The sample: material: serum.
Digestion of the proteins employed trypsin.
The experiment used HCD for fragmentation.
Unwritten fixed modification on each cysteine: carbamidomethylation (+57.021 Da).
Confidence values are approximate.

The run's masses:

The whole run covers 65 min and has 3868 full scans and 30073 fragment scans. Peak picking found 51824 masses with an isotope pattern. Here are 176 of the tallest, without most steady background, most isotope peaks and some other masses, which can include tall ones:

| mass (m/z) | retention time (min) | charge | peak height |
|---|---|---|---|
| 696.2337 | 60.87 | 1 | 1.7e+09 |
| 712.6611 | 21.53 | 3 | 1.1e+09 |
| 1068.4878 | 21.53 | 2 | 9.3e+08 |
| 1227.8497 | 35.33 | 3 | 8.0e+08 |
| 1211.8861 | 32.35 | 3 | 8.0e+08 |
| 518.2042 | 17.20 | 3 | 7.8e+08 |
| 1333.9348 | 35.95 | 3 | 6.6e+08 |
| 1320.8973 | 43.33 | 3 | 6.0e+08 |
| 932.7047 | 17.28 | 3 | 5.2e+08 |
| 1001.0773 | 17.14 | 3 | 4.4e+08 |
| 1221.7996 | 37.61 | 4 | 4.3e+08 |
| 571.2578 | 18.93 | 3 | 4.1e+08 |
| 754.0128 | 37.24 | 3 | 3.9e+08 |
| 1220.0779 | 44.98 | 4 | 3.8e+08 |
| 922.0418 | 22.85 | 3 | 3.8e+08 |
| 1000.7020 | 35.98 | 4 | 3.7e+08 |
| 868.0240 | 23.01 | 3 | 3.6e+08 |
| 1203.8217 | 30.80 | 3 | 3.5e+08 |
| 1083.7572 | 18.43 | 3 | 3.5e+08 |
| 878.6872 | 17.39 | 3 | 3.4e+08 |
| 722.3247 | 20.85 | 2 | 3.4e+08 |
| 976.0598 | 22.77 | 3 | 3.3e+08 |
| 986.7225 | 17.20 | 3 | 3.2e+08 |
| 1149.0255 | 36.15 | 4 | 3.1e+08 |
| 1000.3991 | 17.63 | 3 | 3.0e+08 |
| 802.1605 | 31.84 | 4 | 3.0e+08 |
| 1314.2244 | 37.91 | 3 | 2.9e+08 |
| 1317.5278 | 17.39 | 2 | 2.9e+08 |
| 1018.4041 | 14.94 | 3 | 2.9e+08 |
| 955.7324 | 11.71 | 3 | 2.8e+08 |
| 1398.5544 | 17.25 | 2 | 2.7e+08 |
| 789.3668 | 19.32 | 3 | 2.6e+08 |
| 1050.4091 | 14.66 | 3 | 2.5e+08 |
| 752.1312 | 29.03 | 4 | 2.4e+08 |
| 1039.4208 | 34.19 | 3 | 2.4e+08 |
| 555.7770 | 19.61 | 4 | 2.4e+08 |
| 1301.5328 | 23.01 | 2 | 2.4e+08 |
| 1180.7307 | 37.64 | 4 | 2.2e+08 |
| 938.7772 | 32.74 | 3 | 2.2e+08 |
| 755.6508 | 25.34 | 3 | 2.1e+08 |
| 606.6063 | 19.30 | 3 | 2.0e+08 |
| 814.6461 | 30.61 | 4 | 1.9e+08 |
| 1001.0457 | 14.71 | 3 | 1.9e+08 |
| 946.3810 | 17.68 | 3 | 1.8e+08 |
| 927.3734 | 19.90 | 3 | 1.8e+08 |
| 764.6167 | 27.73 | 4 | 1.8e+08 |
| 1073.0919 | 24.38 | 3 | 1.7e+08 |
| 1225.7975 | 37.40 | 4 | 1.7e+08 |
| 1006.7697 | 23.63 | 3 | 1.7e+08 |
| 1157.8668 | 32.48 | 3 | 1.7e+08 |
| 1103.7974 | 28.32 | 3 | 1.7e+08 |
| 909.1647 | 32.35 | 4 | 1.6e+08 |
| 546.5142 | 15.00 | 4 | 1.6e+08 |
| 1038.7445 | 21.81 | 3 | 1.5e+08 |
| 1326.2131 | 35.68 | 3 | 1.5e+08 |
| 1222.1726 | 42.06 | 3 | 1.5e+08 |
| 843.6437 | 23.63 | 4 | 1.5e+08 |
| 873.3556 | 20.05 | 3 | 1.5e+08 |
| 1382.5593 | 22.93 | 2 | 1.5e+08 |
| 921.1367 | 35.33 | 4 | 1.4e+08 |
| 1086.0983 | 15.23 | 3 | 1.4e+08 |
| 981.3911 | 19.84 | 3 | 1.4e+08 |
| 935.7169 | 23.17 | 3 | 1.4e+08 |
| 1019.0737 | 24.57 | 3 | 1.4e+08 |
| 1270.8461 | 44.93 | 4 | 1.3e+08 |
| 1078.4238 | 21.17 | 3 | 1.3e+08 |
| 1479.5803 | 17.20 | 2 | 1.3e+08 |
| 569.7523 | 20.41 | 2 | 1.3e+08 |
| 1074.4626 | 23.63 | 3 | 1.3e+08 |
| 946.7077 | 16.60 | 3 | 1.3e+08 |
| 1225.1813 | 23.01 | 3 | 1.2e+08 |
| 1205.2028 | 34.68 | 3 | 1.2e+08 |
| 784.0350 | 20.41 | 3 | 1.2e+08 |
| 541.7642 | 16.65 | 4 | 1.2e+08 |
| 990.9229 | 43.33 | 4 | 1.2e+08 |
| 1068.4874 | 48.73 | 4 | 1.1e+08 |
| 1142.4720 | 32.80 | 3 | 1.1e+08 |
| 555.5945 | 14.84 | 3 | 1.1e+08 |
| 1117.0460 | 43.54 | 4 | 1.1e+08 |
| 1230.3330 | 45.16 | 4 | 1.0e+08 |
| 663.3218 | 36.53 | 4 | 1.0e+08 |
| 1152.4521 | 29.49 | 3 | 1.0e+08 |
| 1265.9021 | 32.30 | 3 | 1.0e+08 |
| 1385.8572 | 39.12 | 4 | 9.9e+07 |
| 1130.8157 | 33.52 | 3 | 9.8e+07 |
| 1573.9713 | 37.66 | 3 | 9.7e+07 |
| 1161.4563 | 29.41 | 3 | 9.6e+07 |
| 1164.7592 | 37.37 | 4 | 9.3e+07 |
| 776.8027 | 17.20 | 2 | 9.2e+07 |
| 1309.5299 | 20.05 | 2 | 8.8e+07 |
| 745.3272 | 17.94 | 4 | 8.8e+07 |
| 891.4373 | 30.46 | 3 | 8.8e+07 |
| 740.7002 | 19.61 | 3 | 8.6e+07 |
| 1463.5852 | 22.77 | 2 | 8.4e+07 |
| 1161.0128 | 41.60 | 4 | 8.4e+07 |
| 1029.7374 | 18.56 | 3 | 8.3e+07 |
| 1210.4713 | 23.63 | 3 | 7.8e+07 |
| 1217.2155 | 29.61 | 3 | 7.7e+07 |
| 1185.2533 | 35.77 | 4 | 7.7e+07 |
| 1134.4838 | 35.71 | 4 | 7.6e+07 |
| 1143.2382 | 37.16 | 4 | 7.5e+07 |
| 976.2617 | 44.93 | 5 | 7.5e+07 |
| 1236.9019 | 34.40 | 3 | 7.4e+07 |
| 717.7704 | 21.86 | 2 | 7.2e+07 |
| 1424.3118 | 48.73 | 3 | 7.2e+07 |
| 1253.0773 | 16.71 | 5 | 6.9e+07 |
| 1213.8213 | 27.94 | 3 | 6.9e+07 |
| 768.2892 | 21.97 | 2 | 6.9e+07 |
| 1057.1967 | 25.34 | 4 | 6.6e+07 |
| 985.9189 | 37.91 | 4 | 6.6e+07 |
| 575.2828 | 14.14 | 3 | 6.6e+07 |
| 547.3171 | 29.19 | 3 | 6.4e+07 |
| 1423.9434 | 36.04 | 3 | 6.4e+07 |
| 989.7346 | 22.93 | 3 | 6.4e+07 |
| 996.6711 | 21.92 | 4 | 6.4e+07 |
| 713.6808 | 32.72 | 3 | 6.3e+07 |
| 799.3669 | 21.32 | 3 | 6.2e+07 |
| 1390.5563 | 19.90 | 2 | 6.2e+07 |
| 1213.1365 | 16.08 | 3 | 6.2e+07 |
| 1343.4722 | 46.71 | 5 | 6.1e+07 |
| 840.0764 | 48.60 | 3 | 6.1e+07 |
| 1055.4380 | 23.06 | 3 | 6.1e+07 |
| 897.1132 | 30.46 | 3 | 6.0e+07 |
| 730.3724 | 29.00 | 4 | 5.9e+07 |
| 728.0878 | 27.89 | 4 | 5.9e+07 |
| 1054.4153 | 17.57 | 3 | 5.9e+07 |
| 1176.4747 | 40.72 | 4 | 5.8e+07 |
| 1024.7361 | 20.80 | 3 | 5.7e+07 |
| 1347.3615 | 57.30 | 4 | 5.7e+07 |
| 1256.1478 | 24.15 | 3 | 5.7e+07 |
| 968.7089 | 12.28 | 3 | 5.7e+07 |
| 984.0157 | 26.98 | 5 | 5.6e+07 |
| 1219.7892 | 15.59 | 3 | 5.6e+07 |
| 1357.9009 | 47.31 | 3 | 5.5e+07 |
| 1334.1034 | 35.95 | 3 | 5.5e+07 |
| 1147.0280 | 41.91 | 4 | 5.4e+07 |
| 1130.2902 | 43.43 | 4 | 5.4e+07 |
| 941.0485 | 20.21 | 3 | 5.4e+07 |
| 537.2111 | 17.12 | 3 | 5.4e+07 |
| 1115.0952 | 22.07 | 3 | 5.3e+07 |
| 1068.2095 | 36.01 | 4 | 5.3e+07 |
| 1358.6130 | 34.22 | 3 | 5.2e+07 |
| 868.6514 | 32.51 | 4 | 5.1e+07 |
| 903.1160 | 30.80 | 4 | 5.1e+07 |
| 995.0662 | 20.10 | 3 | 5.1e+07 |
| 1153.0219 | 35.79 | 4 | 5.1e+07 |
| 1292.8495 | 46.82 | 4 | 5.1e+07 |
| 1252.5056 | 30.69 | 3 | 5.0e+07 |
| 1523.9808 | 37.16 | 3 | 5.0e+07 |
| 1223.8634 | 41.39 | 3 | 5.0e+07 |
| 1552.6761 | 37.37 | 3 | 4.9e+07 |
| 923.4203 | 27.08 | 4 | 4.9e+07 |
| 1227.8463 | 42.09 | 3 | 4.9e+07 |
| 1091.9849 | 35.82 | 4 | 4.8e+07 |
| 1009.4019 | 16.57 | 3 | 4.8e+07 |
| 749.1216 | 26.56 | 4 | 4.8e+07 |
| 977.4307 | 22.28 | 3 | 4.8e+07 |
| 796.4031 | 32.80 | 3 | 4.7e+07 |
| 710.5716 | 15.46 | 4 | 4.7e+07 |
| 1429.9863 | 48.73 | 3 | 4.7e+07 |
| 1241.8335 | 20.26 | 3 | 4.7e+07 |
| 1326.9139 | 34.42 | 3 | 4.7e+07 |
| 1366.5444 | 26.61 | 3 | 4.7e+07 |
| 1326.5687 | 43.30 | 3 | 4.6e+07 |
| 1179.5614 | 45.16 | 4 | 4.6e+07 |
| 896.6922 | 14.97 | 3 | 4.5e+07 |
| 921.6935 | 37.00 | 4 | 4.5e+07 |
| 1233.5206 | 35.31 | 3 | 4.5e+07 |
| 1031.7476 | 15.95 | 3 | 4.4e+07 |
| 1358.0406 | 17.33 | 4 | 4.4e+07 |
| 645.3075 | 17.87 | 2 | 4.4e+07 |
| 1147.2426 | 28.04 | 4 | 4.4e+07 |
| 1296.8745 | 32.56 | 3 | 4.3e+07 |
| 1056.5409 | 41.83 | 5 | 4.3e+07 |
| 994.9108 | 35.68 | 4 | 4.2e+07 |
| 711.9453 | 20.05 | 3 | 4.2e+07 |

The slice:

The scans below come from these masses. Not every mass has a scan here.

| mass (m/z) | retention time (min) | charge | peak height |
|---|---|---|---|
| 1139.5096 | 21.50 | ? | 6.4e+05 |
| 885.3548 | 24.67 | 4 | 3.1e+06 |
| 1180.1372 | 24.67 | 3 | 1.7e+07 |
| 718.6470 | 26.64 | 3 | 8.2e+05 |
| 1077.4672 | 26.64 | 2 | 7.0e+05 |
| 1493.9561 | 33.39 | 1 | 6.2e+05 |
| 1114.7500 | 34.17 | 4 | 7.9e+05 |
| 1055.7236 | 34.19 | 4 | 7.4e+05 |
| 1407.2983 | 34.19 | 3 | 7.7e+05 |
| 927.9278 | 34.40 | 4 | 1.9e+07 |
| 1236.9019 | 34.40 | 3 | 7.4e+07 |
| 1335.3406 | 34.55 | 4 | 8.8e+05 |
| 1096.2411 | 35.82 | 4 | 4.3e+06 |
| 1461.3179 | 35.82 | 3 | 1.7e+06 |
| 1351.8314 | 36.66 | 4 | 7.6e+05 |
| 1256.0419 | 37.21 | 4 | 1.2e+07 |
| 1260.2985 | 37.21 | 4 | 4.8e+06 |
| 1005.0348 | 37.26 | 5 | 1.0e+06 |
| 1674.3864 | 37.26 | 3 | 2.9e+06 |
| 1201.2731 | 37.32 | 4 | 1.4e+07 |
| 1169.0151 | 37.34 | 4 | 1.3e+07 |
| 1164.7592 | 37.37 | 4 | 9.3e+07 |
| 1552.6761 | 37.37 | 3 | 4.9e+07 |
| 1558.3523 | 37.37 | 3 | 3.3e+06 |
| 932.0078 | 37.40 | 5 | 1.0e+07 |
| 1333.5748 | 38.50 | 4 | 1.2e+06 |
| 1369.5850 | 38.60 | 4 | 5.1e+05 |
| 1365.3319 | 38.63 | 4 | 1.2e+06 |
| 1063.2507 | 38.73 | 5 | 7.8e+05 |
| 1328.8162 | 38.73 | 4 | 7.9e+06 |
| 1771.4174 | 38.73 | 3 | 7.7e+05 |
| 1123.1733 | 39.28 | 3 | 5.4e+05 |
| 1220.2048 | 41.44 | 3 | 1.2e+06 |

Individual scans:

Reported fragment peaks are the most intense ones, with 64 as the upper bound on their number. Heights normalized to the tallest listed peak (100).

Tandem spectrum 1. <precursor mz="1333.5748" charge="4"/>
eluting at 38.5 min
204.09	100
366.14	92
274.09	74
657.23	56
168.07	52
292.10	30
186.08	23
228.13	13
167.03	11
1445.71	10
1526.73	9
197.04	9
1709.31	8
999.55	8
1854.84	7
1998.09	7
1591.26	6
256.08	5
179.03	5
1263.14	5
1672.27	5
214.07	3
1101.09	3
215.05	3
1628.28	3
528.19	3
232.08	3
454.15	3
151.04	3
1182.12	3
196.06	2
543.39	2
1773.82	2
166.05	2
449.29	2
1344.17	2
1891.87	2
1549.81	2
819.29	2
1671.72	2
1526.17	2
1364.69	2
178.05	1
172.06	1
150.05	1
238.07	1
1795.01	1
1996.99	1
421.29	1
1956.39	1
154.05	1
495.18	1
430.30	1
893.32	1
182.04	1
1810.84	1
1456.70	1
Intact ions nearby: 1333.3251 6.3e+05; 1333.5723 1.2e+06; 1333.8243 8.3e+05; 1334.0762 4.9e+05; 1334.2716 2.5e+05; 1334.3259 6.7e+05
Putative peptide: VVLHPNYSQVDIGLIK, glycosylated (about 3535 Da of glycan, composition uncertain), taking the precursor as the M+1 isotope peak [0.90]
Matched peaks: {"oxonium HexNAc-2H2O": 168.07, "oxonium HexNAc-H2O": 186.08, "oxonium HexNAc": 204.09, "int(QV)": 228.13, "oxonium NeuAc-H2O": 274.09, "oxonium NeuAc": 292.10, "oxonium HexHexNAc": 366.14, "a4": 421.29, "y4": 430.30, "b4": 449.29, "oxonium Hex2HexNAc": 528.19, "y5": 543.39, "oxonium HexHexNAcNeuAc": 657.23, "Y1²⁺": 999.55, "Y2²⁺": 1101.09, "Y3²⁺": 1182.12, "Y4²⁺": 1263.14, "Y5²⁺": 1344.17, "Y0": 1795.01, "Y1": 1998.09}

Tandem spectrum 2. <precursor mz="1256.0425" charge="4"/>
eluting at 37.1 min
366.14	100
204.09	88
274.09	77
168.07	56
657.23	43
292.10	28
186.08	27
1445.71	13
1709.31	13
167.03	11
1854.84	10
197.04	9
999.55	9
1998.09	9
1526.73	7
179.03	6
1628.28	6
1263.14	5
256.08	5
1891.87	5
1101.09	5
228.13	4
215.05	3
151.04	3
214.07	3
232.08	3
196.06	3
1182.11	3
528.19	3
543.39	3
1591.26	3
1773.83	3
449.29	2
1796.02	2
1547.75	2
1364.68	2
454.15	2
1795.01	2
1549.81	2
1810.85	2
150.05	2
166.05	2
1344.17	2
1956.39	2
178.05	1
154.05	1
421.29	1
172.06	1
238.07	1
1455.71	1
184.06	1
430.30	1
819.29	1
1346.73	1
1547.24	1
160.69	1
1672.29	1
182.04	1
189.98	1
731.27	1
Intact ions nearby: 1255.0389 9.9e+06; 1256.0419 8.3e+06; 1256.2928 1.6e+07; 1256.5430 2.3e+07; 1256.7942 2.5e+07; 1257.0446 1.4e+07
Putative peptide: VVLHPN(+3226.13)YSQVDIGLIK [0.90]
Matched peaks: {"oxonium HexNAc-2H2O": 168.07, "oxonium HexNAc-H2O": 186.08, "oxonium HexNAc": 204.09, "int(QV)": 228.13, "oxonium NeuAc-H2O": 274.09, "oxonium NeuAc": 292.10, "oxonium HexHexNAc": 366.14, "a4": 421.29, "y4": 430.30, "b4": 449.29, "oxonium Hex2HexNAc": 528.19, "y5": 543.39, "oxonium HexHexNAcNeuAc": 657.23, "Y1²⁺": 999.55, "Y2²⁺": 1101.09, "Y3²⁺": 1182.11, "Y4²⁺": 1263.14, "Y5²⁺": 1344.17, "y12": 1346.73, "Y0": 1795.01, "Y0 13C": 1796.02, "Y1": 1998.09}

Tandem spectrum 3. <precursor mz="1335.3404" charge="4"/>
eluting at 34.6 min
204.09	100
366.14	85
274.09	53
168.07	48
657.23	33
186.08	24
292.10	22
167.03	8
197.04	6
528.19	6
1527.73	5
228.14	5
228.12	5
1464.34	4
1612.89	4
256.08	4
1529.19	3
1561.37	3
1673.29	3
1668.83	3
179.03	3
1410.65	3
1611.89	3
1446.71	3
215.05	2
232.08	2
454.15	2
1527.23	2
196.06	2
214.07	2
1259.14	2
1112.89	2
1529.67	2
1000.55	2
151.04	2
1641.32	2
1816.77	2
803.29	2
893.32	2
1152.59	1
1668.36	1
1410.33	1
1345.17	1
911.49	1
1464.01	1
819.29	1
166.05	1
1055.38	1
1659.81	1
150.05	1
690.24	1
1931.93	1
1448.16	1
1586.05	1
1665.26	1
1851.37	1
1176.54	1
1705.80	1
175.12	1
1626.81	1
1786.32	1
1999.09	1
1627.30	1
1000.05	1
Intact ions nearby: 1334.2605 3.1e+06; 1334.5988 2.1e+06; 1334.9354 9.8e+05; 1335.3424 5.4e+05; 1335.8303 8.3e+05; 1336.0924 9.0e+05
Putative peptide: unidentified

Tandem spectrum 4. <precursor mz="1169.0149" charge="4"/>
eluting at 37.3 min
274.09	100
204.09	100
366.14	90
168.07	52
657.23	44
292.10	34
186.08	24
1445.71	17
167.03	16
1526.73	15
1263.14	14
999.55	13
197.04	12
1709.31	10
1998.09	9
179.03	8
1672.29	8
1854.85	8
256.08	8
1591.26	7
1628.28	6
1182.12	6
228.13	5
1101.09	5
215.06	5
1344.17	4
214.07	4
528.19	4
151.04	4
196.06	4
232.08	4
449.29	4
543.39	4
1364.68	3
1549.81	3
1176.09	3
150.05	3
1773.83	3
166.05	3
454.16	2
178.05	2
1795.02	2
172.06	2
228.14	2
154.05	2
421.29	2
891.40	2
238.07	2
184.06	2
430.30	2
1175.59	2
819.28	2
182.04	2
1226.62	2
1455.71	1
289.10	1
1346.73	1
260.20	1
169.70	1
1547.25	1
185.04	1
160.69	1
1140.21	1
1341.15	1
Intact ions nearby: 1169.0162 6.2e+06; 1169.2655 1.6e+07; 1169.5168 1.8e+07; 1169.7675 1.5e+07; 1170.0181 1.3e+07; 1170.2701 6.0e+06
Putative peptide: VVLHPNYSQVDIGLIK carrying about 2878 Da of N-glycan of unsettled composition [0.90]
Matched peaks: {"oxonium HexNAc-2H2O": 168.07, "oxonium HexNAc-H2O": 186.08, "oxonium HexNAc": 204.09, "y2": 260.20, "oxonium NeuAc-H2O": 274.09, "oxonium NeuAc": 292.10, "oxonium HexHexNAc": 366.14, "a4": 421.29, "y4": 430.30, "b4": 449.29, "oxonium Hex2HexNAc": 528.19, "y5": 543.39, "oxonium HexHexNAcNeuAc": 657.23, "Y1²⁺": 999.55, "Y2²⁺": 1101.09, "Y3²⁺": 1182.12, "Y4²⁺": 1263.14, "Y5²⁺": 1344.17, "y12": 1346.73, "Y0": 1795.02, "Y1": 1998.09}

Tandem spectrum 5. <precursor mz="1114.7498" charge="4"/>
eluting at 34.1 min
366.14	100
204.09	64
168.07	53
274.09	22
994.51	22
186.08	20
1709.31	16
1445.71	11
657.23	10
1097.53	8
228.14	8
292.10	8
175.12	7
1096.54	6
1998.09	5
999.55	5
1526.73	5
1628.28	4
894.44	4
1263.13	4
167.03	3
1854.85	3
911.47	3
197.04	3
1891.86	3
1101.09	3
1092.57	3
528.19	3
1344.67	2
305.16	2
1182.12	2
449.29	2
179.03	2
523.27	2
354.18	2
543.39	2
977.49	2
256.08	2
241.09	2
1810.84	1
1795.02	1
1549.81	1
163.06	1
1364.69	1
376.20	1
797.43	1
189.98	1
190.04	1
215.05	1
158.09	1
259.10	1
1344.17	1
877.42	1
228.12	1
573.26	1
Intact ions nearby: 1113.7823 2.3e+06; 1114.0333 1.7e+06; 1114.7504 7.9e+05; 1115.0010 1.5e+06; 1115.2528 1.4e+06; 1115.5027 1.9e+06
Putative peptide: no reliable match

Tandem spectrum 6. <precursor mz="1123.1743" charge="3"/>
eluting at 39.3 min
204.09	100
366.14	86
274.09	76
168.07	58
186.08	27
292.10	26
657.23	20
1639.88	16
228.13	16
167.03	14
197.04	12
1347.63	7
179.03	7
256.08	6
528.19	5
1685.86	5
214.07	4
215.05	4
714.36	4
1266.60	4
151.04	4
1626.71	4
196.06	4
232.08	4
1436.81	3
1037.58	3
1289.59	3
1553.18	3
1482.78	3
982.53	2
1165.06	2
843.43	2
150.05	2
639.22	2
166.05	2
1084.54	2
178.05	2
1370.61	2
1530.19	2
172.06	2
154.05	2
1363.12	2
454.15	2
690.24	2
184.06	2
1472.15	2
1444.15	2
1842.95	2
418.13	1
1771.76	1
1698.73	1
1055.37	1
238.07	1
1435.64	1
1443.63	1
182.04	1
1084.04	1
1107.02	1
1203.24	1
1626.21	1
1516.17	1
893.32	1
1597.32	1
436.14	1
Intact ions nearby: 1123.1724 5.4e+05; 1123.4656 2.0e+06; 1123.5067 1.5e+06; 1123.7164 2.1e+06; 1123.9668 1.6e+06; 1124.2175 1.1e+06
Putative peptide: unassigned

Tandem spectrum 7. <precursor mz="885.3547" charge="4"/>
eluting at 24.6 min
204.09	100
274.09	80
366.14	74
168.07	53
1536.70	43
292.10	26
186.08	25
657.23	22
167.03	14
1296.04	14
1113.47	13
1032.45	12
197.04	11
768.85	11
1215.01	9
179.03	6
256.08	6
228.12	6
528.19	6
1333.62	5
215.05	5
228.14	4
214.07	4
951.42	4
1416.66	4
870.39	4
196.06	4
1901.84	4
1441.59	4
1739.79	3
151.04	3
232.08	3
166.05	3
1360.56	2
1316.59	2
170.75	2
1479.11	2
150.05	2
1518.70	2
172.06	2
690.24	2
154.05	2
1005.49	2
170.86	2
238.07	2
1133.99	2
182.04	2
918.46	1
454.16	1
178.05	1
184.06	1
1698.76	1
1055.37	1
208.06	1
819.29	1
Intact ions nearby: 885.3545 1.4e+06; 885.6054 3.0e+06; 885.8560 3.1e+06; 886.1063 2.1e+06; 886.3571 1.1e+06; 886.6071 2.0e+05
Putative peptide: unassigned

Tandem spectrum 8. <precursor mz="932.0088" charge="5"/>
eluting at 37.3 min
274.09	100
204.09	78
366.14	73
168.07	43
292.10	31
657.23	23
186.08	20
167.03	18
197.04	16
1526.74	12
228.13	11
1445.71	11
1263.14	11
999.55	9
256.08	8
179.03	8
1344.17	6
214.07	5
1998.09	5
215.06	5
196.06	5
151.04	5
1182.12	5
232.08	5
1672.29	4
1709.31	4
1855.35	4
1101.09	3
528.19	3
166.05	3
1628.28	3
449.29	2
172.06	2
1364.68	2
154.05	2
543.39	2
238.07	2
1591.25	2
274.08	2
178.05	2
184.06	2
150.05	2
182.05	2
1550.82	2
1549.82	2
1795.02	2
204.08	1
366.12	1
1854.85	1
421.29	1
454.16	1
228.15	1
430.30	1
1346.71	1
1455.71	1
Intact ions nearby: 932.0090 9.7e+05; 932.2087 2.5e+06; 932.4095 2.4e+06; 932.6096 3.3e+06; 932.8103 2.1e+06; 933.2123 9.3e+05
Putative peptide: VVLHPN(+2861.00)YSQVDIGLIK [0.90]
Matched peaks: {"oxonium HexNAc-2H2O": 168.07, "oxonium HexNAc-H2O": 186.08, "oxonium HexNAc": 204.09, "oxonium NeuAc-H2O": 274.09, "oxonium NeuAc": 292.10, "oxonium HexHexNAc": 366.14, "a4": 421.29, "y4": 430.30, "b4": 449.29, "oxonium Hex2HexNAc": 528.19, "y5": 543.39, "oxonium HexHexNAcNeuAc": 657.23, "Y1²⁺": 999.55, "Y2²⁺": 1101.09, "Y3²⁺": 1182.12, "Y4²⁺": 1263.14, "Y5²⁺": 1344.17, "y12": 1346.71, "Y0": 1795.02, "Y1": 1998.09}

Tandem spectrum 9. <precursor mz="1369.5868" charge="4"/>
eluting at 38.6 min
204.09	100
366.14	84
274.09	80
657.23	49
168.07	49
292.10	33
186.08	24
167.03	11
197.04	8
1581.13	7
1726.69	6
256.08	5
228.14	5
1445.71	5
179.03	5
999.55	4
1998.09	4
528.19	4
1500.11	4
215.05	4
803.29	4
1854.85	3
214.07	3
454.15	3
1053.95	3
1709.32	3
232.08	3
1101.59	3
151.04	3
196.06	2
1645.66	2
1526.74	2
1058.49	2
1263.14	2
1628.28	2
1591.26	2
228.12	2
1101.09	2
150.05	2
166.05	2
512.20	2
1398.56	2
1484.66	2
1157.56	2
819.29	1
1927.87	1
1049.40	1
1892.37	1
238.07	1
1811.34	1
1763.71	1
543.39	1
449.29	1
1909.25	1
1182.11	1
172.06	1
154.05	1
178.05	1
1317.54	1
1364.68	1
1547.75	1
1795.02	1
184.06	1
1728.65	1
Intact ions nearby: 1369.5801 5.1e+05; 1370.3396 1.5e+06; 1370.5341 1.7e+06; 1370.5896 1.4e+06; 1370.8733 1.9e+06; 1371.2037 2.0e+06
Putative peptide: none found

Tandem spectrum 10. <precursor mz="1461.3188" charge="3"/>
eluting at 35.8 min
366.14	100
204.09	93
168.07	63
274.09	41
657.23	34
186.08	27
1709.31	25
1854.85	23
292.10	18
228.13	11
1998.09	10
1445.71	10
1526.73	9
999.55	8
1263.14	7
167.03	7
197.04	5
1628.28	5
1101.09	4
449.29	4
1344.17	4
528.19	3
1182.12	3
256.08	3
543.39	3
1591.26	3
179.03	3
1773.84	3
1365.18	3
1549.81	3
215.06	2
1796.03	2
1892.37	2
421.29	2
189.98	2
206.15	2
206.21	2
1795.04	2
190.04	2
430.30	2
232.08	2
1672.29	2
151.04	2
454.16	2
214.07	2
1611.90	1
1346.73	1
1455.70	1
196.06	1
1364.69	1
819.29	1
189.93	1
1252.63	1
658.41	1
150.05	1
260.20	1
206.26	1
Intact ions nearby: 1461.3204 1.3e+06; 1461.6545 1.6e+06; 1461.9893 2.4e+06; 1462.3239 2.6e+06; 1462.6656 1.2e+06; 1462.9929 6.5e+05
Putative peptide: VVLHPNYSQVDIGLIK with an N-glycan of about 2587 Da, composition not settled [0.90]
Matched peaks: {"oxonium HexNAc-2H2O": 168.07, "oxonium HexNAc-H2O": 186.08, "oxonium HexNAc": 204.09, "int(QV)": 228.13, "y2": 260.20, "oxonium NeuAc-H2O": 274.09, "oxonium NeuAc": 292.10, "oxonium HexHexNAc": 366.14, "a4": 421.29, "y4": 430.30, "b4": 449.29, "oxonium Hex2HexNAc": 528.19, "y5": 543.39, "oxonium HexHexNAcNeuAc": 657.23, "y6": 658.41, "Y1²⁺": 999.55, "Y2²⁺": 1101.09, "Y3²⁺": 1182.12, "b11": 1252.63, "Y4²⁺": 1263.14, "Y5²⁺": 1344.17, "y12": 1346.73, "Y1": 1998.09}

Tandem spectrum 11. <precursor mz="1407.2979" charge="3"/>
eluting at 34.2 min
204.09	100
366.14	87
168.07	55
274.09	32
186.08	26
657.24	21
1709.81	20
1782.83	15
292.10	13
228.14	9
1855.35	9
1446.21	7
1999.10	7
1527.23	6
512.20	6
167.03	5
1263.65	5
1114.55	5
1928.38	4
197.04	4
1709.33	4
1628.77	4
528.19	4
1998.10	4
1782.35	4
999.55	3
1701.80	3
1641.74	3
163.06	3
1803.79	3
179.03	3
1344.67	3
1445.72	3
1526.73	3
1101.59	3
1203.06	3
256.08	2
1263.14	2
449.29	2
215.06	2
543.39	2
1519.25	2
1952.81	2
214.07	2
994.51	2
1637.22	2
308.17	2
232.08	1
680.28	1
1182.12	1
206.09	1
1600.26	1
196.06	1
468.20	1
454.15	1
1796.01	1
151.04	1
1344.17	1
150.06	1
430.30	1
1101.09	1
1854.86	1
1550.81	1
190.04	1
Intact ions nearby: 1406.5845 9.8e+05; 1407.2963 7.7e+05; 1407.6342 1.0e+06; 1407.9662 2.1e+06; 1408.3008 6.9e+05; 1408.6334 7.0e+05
Putative peptide: VVLHPN(+2424.87)YSQVDIGLIK [0.90]
Matched peaks: {"oxonium HexNAc-2H2O": 168.07, "oxonium HexNAc-H2O": 186.08, "oxonium HexNAc": 204.09, "int(QV)": 228.14, "oxonium NeuAc-H2O": 274.09, "oxonium NeuAc": 292.10, "oxonium HexHexNAc": 366.14, "y4": 430.30, "b4": 449.29, "oxonium HexHexNAcFuc": 512.20, "oxonium Hex2HexNAc": 528.19, "y5": 543.39, "oxonium HexHexNAcNeuAc": 657.24, "Y1²⁺": 999.55, "Y2²⁺": 1101.09, "Y2²⁺ 13C": 1101.59, "Y3²⁺": 1182.12, "Y4²⁺": 1263.14, "Y4²⁺ 13C": 1263.65, "Y5²⁺": 1344.17, "Y5²⁺ 13C": 1344.67, "Y1": 1998.10, "Y1 13C": 1999.10}

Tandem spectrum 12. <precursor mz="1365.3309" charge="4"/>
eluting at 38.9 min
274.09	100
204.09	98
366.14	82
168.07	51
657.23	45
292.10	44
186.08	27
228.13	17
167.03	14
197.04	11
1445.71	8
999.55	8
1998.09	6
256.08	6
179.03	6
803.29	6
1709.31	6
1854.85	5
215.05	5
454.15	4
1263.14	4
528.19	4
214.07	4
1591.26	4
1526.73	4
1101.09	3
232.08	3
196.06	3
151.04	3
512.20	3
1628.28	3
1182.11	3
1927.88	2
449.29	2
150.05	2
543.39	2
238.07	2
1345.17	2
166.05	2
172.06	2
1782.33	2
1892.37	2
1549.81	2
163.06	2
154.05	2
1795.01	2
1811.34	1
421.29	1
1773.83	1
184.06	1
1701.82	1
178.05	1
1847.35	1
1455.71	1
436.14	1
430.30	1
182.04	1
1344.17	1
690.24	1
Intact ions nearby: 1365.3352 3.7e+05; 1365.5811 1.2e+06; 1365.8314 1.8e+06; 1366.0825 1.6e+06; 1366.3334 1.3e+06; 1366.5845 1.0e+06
Putative peptide: VVLHPN(+3663.29)YSQVDIGLIK [0.90]
Matched peaks: {"oxonium HexNAc-2H2O": 168.07, "oxonium HexNAc-H2O": 186.08, "oxonium HexNAc": 204.09, "int(QV)": 228.13, "oxonium NeuAc-H2O": 274.09, "oxonium NeuAc": 292.10, "oxonium HexHexNAc": 366.14, "a4": 421.29, "y4": 430.30, "b4": 449.29, "oxonium HexHexNAcFuc": 512.20, "oxonium Hex2HexNAc": 528.19, "y5": 543.39, "oxonium HexHexNAcNeuAc": 657.23, "Y1²⁺": 999.55, "Y2²⁺": 1101.09, "Y3²⁺": 1182.11, "Y4²⁺": 1263.14, "Y5²⁺": 1344.17, "Y0": 1795.01, "Y1": 1998.09}

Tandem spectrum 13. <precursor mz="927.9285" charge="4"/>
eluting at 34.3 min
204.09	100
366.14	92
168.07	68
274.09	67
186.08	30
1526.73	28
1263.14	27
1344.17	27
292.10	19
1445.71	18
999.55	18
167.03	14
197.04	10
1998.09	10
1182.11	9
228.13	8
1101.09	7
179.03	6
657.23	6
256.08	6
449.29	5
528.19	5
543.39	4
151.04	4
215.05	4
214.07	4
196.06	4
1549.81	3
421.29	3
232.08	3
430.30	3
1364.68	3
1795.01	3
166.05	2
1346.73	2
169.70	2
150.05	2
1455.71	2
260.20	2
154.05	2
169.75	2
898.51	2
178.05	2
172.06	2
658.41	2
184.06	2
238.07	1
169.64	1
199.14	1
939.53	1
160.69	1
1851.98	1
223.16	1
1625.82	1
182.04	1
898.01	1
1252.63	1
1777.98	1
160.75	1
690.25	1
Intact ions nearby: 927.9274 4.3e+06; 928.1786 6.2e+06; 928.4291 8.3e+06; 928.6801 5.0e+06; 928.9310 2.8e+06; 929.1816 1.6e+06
Putative peptide: VVLHPN(+1913.68)YSQVDIGLIK [0.90]
Matched peaks: {"oxonium HexNAc-2H2O": 168.07, "oxonium HexNAc-H2O": 186.08, "b2": 199.14, "oxonium HexNAc": 204.09, "int(QV)": 228.13, "y2": 260.20, "oxonium NeuAc-H2O": 274.09, "oxonium NeuAc": 292.10, "oxonium HexHexNAc": 366.14, "a4": 421.29, "y4": 430.30, "b4": 449.29, "oxonium Hex2HexNAc": 528.19, "y5": 543.39, "oxonium HexHexNAcNeuAc": 657.23, "y6": 658.41, "Y0²⁺": 898.01, "Y0²⁺ 13C": 898.51, "Y1²⁺": 999.55, "Y2²⁺": 1101.09, "Y3²⁺": 1182.11, "b11": 1252.63, "Y4²⁺": 1263.14, "Y5²⁺": 1344.17, "y12": 1346.73, "Y0": 1795.01, "Y1": 1998.09}

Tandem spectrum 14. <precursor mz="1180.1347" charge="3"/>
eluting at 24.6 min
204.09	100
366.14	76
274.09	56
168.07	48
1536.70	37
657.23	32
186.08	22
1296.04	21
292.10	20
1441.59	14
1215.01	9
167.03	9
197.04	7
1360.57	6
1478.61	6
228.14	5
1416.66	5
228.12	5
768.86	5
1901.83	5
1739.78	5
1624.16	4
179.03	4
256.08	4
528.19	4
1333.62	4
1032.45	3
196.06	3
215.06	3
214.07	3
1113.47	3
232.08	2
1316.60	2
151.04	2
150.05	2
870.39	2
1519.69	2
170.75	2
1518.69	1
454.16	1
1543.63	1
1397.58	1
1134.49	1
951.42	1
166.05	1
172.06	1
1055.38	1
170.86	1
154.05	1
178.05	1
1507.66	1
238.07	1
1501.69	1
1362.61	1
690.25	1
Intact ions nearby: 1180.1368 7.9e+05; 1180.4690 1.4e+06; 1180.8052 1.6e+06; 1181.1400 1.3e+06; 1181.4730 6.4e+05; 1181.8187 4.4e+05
Putative peptide: unknown

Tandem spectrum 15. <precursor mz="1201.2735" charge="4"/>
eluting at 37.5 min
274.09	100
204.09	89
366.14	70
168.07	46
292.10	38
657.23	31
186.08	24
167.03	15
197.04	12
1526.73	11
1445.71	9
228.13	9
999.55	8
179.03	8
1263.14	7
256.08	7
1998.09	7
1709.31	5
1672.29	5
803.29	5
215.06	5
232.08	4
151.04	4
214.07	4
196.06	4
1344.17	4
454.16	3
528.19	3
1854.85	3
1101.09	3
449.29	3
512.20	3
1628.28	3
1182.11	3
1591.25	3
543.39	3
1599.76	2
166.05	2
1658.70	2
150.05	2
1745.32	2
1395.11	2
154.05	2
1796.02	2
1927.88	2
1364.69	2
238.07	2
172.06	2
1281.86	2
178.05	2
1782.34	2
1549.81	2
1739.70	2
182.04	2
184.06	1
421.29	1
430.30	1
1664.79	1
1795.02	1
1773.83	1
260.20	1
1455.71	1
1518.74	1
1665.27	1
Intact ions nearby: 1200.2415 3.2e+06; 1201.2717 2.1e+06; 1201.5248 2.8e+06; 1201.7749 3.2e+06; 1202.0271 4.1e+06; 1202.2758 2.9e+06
Putative peptide: VVLHPN(+3007.06)YSQVDIGLIK [0.90]
Matched peaks: {"oxonium HexNAc-2H2O": 168.07, "oxonium HexNAc-H2O": 186.08, "oxonium HexNAc": 204.09, "int(QV)": 228.13, "y2": 260.20, "oxonium NeuAc-H2O": 274.09, "oxonium NeuAc": 292.10, "oxonium HexHexNAc": 366.14, "a4": 421.29, "y4": 430.30, "b4": 449.29, "oxonium HexHexNAcFuc": 512.20, "oxonium Hex2HexNAc": 528.19, "y5": 543.39, "oxonium HexHexNAcNeuAc": 657.23, "Y1²⁺": 999.55, "Y2²⁺": 1101.09, "Y3²⁺": 1182.11, "Y4²⁺": 1263.14, "Y5²⁺": 1344.17, "Y0": 1795.02, "Y0 13C": 1796.02, "Y1": 1998.09}

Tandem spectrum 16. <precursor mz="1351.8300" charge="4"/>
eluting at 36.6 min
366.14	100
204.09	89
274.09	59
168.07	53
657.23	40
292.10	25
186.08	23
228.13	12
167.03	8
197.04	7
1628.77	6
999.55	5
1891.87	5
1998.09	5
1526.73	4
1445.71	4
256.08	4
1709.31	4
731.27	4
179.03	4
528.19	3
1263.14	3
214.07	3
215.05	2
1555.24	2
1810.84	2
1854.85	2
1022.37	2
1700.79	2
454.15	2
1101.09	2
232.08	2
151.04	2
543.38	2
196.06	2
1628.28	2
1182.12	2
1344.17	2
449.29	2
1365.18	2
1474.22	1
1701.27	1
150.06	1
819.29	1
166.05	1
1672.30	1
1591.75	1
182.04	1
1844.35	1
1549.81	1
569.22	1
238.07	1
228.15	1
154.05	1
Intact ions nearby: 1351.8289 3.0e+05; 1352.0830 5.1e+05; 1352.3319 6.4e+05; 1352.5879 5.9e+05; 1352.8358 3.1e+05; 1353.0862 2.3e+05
Putative peptide: no reliable match

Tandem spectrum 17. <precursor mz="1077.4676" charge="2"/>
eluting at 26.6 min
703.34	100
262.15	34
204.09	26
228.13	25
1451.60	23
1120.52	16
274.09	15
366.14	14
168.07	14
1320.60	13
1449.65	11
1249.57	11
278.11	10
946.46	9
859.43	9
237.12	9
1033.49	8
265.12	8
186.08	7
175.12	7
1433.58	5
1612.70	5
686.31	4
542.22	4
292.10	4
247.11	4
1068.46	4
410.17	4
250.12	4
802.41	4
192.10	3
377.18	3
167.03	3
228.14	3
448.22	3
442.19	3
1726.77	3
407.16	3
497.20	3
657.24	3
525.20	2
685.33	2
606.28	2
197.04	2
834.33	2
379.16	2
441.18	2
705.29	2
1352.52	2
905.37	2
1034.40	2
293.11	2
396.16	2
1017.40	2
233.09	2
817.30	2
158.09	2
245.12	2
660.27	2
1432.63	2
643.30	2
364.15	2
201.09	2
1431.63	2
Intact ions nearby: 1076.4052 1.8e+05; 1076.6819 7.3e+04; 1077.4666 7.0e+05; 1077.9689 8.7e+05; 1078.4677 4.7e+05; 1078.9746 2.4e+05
Putative peptide: YTYNYEAESSSGVPGTADSR [0.99]
Matched peaks: {"y1-NH3": 158.09, "y1": 175.12, "int(EA)": 201.09, "a2": 237.12, "y2-NH3": 245.12, "b2-H2O": 247.11, "int(YN-CO)": 250.12, "y2": 262.15, "b2": 265.12, "int(YN)": 278.11, "int(YE)": 293.11, "int(YEA)": 364.15, "y3": 377.18, "int(TYN)": 379.16, "int(NYE)": 407.16, "b3-H2O": 410.17, "int(YNY)": 441.18, "int(PGTAD)": 442.19, "y4": 448.22, "b4-NH3": 525.20, "b4": 542.22, "y6": 606.28, "y7-H2O": 685.33, "y7-NH3": 686.31, "y7": 703.34, "b5": 705.29, "y8": 802.41, "b6-NH3": 817.30, "b6": 834.33, "y9": 859.43, "b7": 905.37, "y10": 946.46, "y11": 1033.49, "b8": 1034.40, "precursor-H2O²⁺": 1068.46, "y12": 1120.52, "y13": 1249.57, "y14": 1320.60, "b12": 1352.52, "y15-H2O": 1431.63, "y15-H2O 13C": 1432.63, "b13-H2O": 1433.58, "y15": 1449.65, "b13": 1451.60, "y16": 1612.70}

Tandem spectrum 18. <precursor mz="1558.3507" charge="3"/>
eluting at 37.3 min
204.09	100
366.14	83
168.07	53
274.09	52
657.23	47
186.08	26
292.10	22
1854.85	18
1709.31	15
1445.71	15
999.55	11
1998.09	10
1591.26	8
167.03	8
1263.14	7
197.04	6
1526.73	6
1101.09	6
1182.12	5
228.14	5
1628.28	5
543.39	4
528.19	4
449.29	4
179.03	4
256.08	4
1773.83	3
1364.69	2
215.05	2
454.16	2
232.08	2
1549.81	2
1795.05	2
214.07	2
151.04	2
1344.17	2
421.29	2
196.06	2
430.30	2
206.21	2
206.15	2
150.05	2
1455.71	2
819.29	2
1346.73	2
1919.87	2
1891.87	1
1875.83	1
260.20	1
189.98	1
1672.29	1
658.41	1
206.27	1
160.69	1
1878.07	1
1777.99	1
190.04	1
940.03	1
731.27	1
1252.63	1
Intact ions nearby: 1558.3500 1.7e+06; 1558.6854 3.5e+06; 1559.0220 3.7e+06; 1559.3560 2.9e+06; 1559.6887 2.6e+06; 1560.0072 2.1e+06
Putative peptide: VVLHPNYSQVDIGLIK carrying about 2878 Da of N-glycan of unsettled composition [0.90]
Matched peaks: {"oxonium HexNAc-2H2O": 168.07, "oxonium HexNAc-H2O": 186.08, "oxonium HexNAc": 204.09, "int(QV)": 228.14, "y2": 260.20, "oxonium NeuAc-H2O": 274.09, "oxonium NeuAc": 292.10, "oxonium HexHexNAc": 366.14, "a4": 421.29, "y4": 430.30, "b4": 449.29, "oxonium Hex2HexNAc": 528.19, "y5": 543.39, "oxonium HexHexNAcNeuAc": 657.23, "y6": 658.41, "Y1²⁺": 999.55, "Y2²⁺": 1101.09, "Y3²⁺": 1182.12, "b11": 1252.63, "Y4²⁺": 1263.14, "Y5²⁺": 1344.17, "y12": 1346.73, "Y1": 1998.09}

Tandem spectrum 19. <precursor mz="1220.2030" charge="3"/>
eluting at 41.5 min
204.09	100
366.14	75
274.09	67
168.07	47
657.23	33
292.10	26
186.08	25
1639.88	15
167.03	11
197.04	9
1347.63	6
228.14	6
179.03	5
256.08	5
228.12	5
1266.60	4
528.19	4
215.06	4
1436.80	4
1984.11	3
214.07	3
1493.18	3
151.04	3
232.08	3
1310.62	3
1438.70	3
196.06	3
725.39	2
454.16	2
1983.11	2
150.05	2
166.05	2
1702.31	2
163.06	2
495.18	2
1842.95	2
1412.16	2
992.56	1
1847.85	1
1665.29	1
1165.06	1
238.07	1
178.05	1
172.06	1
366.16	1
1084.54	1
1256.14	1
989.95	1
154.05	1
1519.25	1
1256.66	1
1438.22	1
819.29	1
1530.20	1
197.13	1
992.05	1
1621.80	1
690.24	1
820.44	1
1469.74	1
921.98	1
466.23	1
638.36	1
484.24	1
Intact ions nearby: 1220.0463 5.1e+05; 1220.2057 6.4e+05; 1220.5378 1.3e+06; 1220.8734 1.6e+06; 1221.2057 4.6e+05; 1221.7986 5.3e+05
Putative peptide: unknown

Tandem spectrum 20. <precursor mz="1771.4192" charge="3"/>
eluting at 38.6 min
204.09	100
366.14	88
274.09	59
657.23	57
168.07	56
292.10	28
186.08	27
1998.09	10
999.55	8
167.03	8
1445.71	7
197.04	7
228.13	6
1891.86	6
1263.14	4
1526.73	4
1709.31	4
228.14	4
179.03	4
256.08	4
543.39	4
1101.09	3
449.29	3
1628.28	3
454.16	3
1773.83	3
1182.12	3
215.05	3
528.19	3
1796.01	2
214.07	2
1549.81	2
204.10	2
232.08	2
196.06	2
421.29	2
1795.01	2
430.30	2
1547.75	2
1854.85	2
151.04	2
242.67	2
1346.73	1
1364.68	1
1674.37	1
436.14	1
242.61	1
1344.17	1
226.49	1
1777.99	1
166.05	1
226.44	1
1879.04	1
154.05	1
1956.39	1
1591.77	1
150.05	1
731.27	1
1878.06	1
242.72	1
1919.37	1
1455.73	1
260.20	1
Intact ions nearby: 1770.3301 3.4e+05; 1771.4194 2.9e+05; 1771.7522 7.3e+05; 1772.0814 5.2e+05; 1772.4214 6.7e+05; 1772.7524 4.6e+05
Putative peptide: VVLHPN(+3517.23)YSQVDIGLIK [0.90]
Matched peaks: {"oxonium HexNAc-2H2O": 168.07, "oxonium HexNAc-H2O": 186.08, "oxonium HexNAc": 204.09, "y2": 260.20, "oxonium NeuAc-H2O": 274.09, "oxonium NeuAc": 292.10, "oxonium HexHexNAc": 366.14, "a4": 421.29, "y4": 430.30, "b4": 449.29, "oxonium Hex2HexNAc": 528.19, "y5": 543.39, "oxonium HexHexNAcNeuAc": 657.23, "Y1²⁺": 999.55, "Y2²⁺": 1101.09, "Y3²⁺": 1182.12, "Y4²⁺": 1263.14, "Y5²⁺": 1344.17, "y12": 1346.73, "Y0": 1795.01, "Y0 13C": 1796.01, "Y1": 1998.09}

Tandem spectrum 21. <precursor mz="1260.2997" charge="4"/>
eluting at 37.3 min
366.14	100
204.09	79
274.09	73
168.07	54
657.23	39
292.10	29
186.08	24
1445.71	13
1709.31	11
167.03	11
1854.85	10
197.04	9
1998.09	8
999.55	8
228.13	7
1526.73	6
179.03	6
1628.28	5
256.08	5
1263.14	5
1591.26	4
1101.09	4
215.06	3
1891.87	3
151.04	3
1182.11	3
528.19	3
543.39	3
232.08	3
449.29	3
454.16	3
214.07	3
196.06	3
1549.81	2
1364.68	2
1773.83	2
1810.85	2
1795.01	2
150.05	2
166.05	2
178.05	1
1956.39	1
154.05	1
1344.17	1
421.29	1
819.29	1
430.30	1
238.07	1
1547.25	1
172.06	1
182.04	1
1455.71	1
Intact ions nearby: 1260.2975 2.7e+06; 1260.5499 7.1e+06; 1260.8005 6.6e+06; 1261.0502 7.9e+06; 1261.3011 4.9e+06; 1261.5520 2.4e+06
Putative peptide: VVLHPNYSQVDIGLIK with an N-glycan of about 3243 Da, composition not settled [0.90]
Matched peaks: {"oxonium HexNAc-2H2O": 168.07, "oxonium HexNAc-H2O": 186.08, "oxonium HexNAc": 204.09, "int(QV)": 228.13, "oxonium NeuAc-H2O": 274.09, "oxonium NeuAc": 292.10, "oxonium HexHexNAc": 366.14, "a4": 421.29, "y4": 430.30, "b4": 449.29, "oxonium Hex2HexNAc": 528.19, "y5": 543.39, "oxonium HexHexNAcNeuAc": 657.23, "Y1²⁺": 999.55, "Y2²⁺": 1101.09, "Y3²⁺": 1182.11, "Y4²⁺": 1263.14, "Y5²⁺": 1344.17, "Y0": 1795.01, "Y1": 1998.09}

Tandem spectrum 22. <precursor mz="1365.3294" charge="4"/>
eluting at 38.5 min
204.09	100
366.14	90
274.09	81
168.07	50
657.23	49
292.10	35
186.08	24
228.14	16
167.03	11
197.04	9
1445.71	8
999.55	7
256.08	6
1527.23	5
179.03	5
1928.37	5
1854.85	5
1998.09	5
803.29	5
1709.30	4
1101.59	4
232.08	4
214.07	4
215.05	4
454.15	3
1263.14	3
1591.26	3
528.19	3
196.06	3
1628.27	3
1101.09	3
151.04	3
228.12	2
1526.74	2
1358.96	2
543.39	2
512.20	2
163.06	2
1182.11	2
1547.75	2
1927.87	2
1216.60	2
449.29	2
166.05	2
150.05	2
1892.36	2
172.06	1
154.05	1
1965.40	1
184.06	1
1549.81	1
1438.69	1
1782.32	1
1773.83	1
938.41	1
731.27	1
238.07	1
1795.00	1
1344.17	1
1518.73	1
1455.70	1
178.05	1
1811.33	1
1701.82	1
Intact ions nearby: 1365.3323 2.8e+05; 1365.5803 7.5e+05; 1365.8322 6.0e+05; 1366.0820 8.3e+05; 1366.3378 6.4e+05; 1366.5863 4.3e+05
Putative peptide: no reliable match

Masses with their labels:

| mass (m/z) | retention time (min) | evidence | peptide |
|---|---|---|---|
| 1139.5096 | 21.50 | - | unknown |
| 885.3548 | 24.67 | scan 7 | unknown |
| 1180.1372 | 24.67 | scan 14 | unknown |
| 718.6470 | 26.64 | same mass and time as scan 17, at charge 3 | YTYNYEAESSSGVPGTADSR |
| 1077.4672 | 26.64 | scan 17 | YTYNYEAESSSGVPGTADSR |
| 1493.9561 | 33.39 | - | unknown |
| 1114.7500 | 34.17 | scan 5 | unknown |
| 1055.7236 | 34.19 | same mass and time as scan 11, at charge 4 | VVLHPN(+2424.87)YSQVDIGLIK |
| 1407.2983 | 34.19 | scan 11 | VVLHPN(+2424.87)YSQVDIGLIK |
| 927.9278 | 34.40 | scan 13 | VVLHPN(+1913.68)YSQVDIGLIK |
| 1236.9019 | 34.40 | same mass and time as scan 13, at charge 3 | VVLHPN(+1913.68)YSQVDIGLIK |
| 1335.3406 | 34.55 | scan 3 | unknown |
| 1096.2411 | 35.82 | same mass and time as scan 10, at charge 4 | VVLHPNYSQVDIGLIK carrying about 2587 Da of N-glycan of unsettled composition |
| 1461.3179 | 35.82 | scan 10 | VVLHPNYSQVDIGLIK carrying about 2587 Da of N-glycan of unsettled composition |
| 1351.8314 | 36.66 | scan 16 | unknown |
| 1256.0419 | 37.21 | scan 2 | VVLHPN(+3226.13)YSQVDIGLIK |
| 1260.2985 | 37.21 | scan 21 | VVLHPNYSQVDIGLIK with an N-glycan of about 3243 Da, composition not settled |
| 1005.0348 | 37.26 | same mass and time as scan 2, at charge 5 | VVLHPN(+3226.13)YSQVDIGLIK |
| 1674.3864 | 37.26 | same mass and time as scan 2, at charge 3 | VVLHPN(+3226.13)YSQVDIGLIK |
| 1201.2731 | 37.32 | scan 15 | VVLHPN(+3007.06)YSQVDIGLIK |
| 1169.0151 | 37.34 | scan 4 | VVLHPNYSQVDIGLIK carrying about 2878 Da of N-glycan of unsettled composition |
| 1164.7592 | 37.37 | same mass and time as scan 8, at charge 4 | VVLHPN(+2861.00)YSQVDIGLIK |
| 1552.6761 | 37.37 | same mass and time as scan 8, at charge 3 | VVLHPN(+2861.00)YSQVDIGLIK |
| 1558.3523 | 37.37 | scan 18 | VVLHPNYSQVDIGLIK carrying about 2878 Da of N-glycan of unsettled composition |
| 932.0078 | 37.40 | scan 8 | VVLHPN(+2861.00)YSQVDIGLIK |
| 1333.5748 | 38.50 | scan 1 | VVLHPNYSQVDIGLIK plus an N-glycan near 3535 Da; its composition is open, taking the precursor as the M+1 isotope peak |
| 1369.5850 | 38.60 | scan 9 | unknown |
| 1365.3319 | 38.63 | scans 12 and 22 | VVLHPN(+3663.29)YSQVDIGLIK |
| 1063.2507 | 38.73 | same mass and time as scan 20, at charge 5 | VVLHPN(+3517.23)YSQVDIGLIK |
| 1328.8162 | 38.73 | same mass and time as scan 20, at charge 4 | VVLHPN(+3517.23)YSQVDIGLIK |
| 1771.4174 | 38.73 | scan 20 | VVLHPN(+3517.23)YSQVDIGLIK |
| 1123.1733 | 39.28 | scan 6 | unknown |
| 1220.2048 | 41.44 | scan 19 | unknown |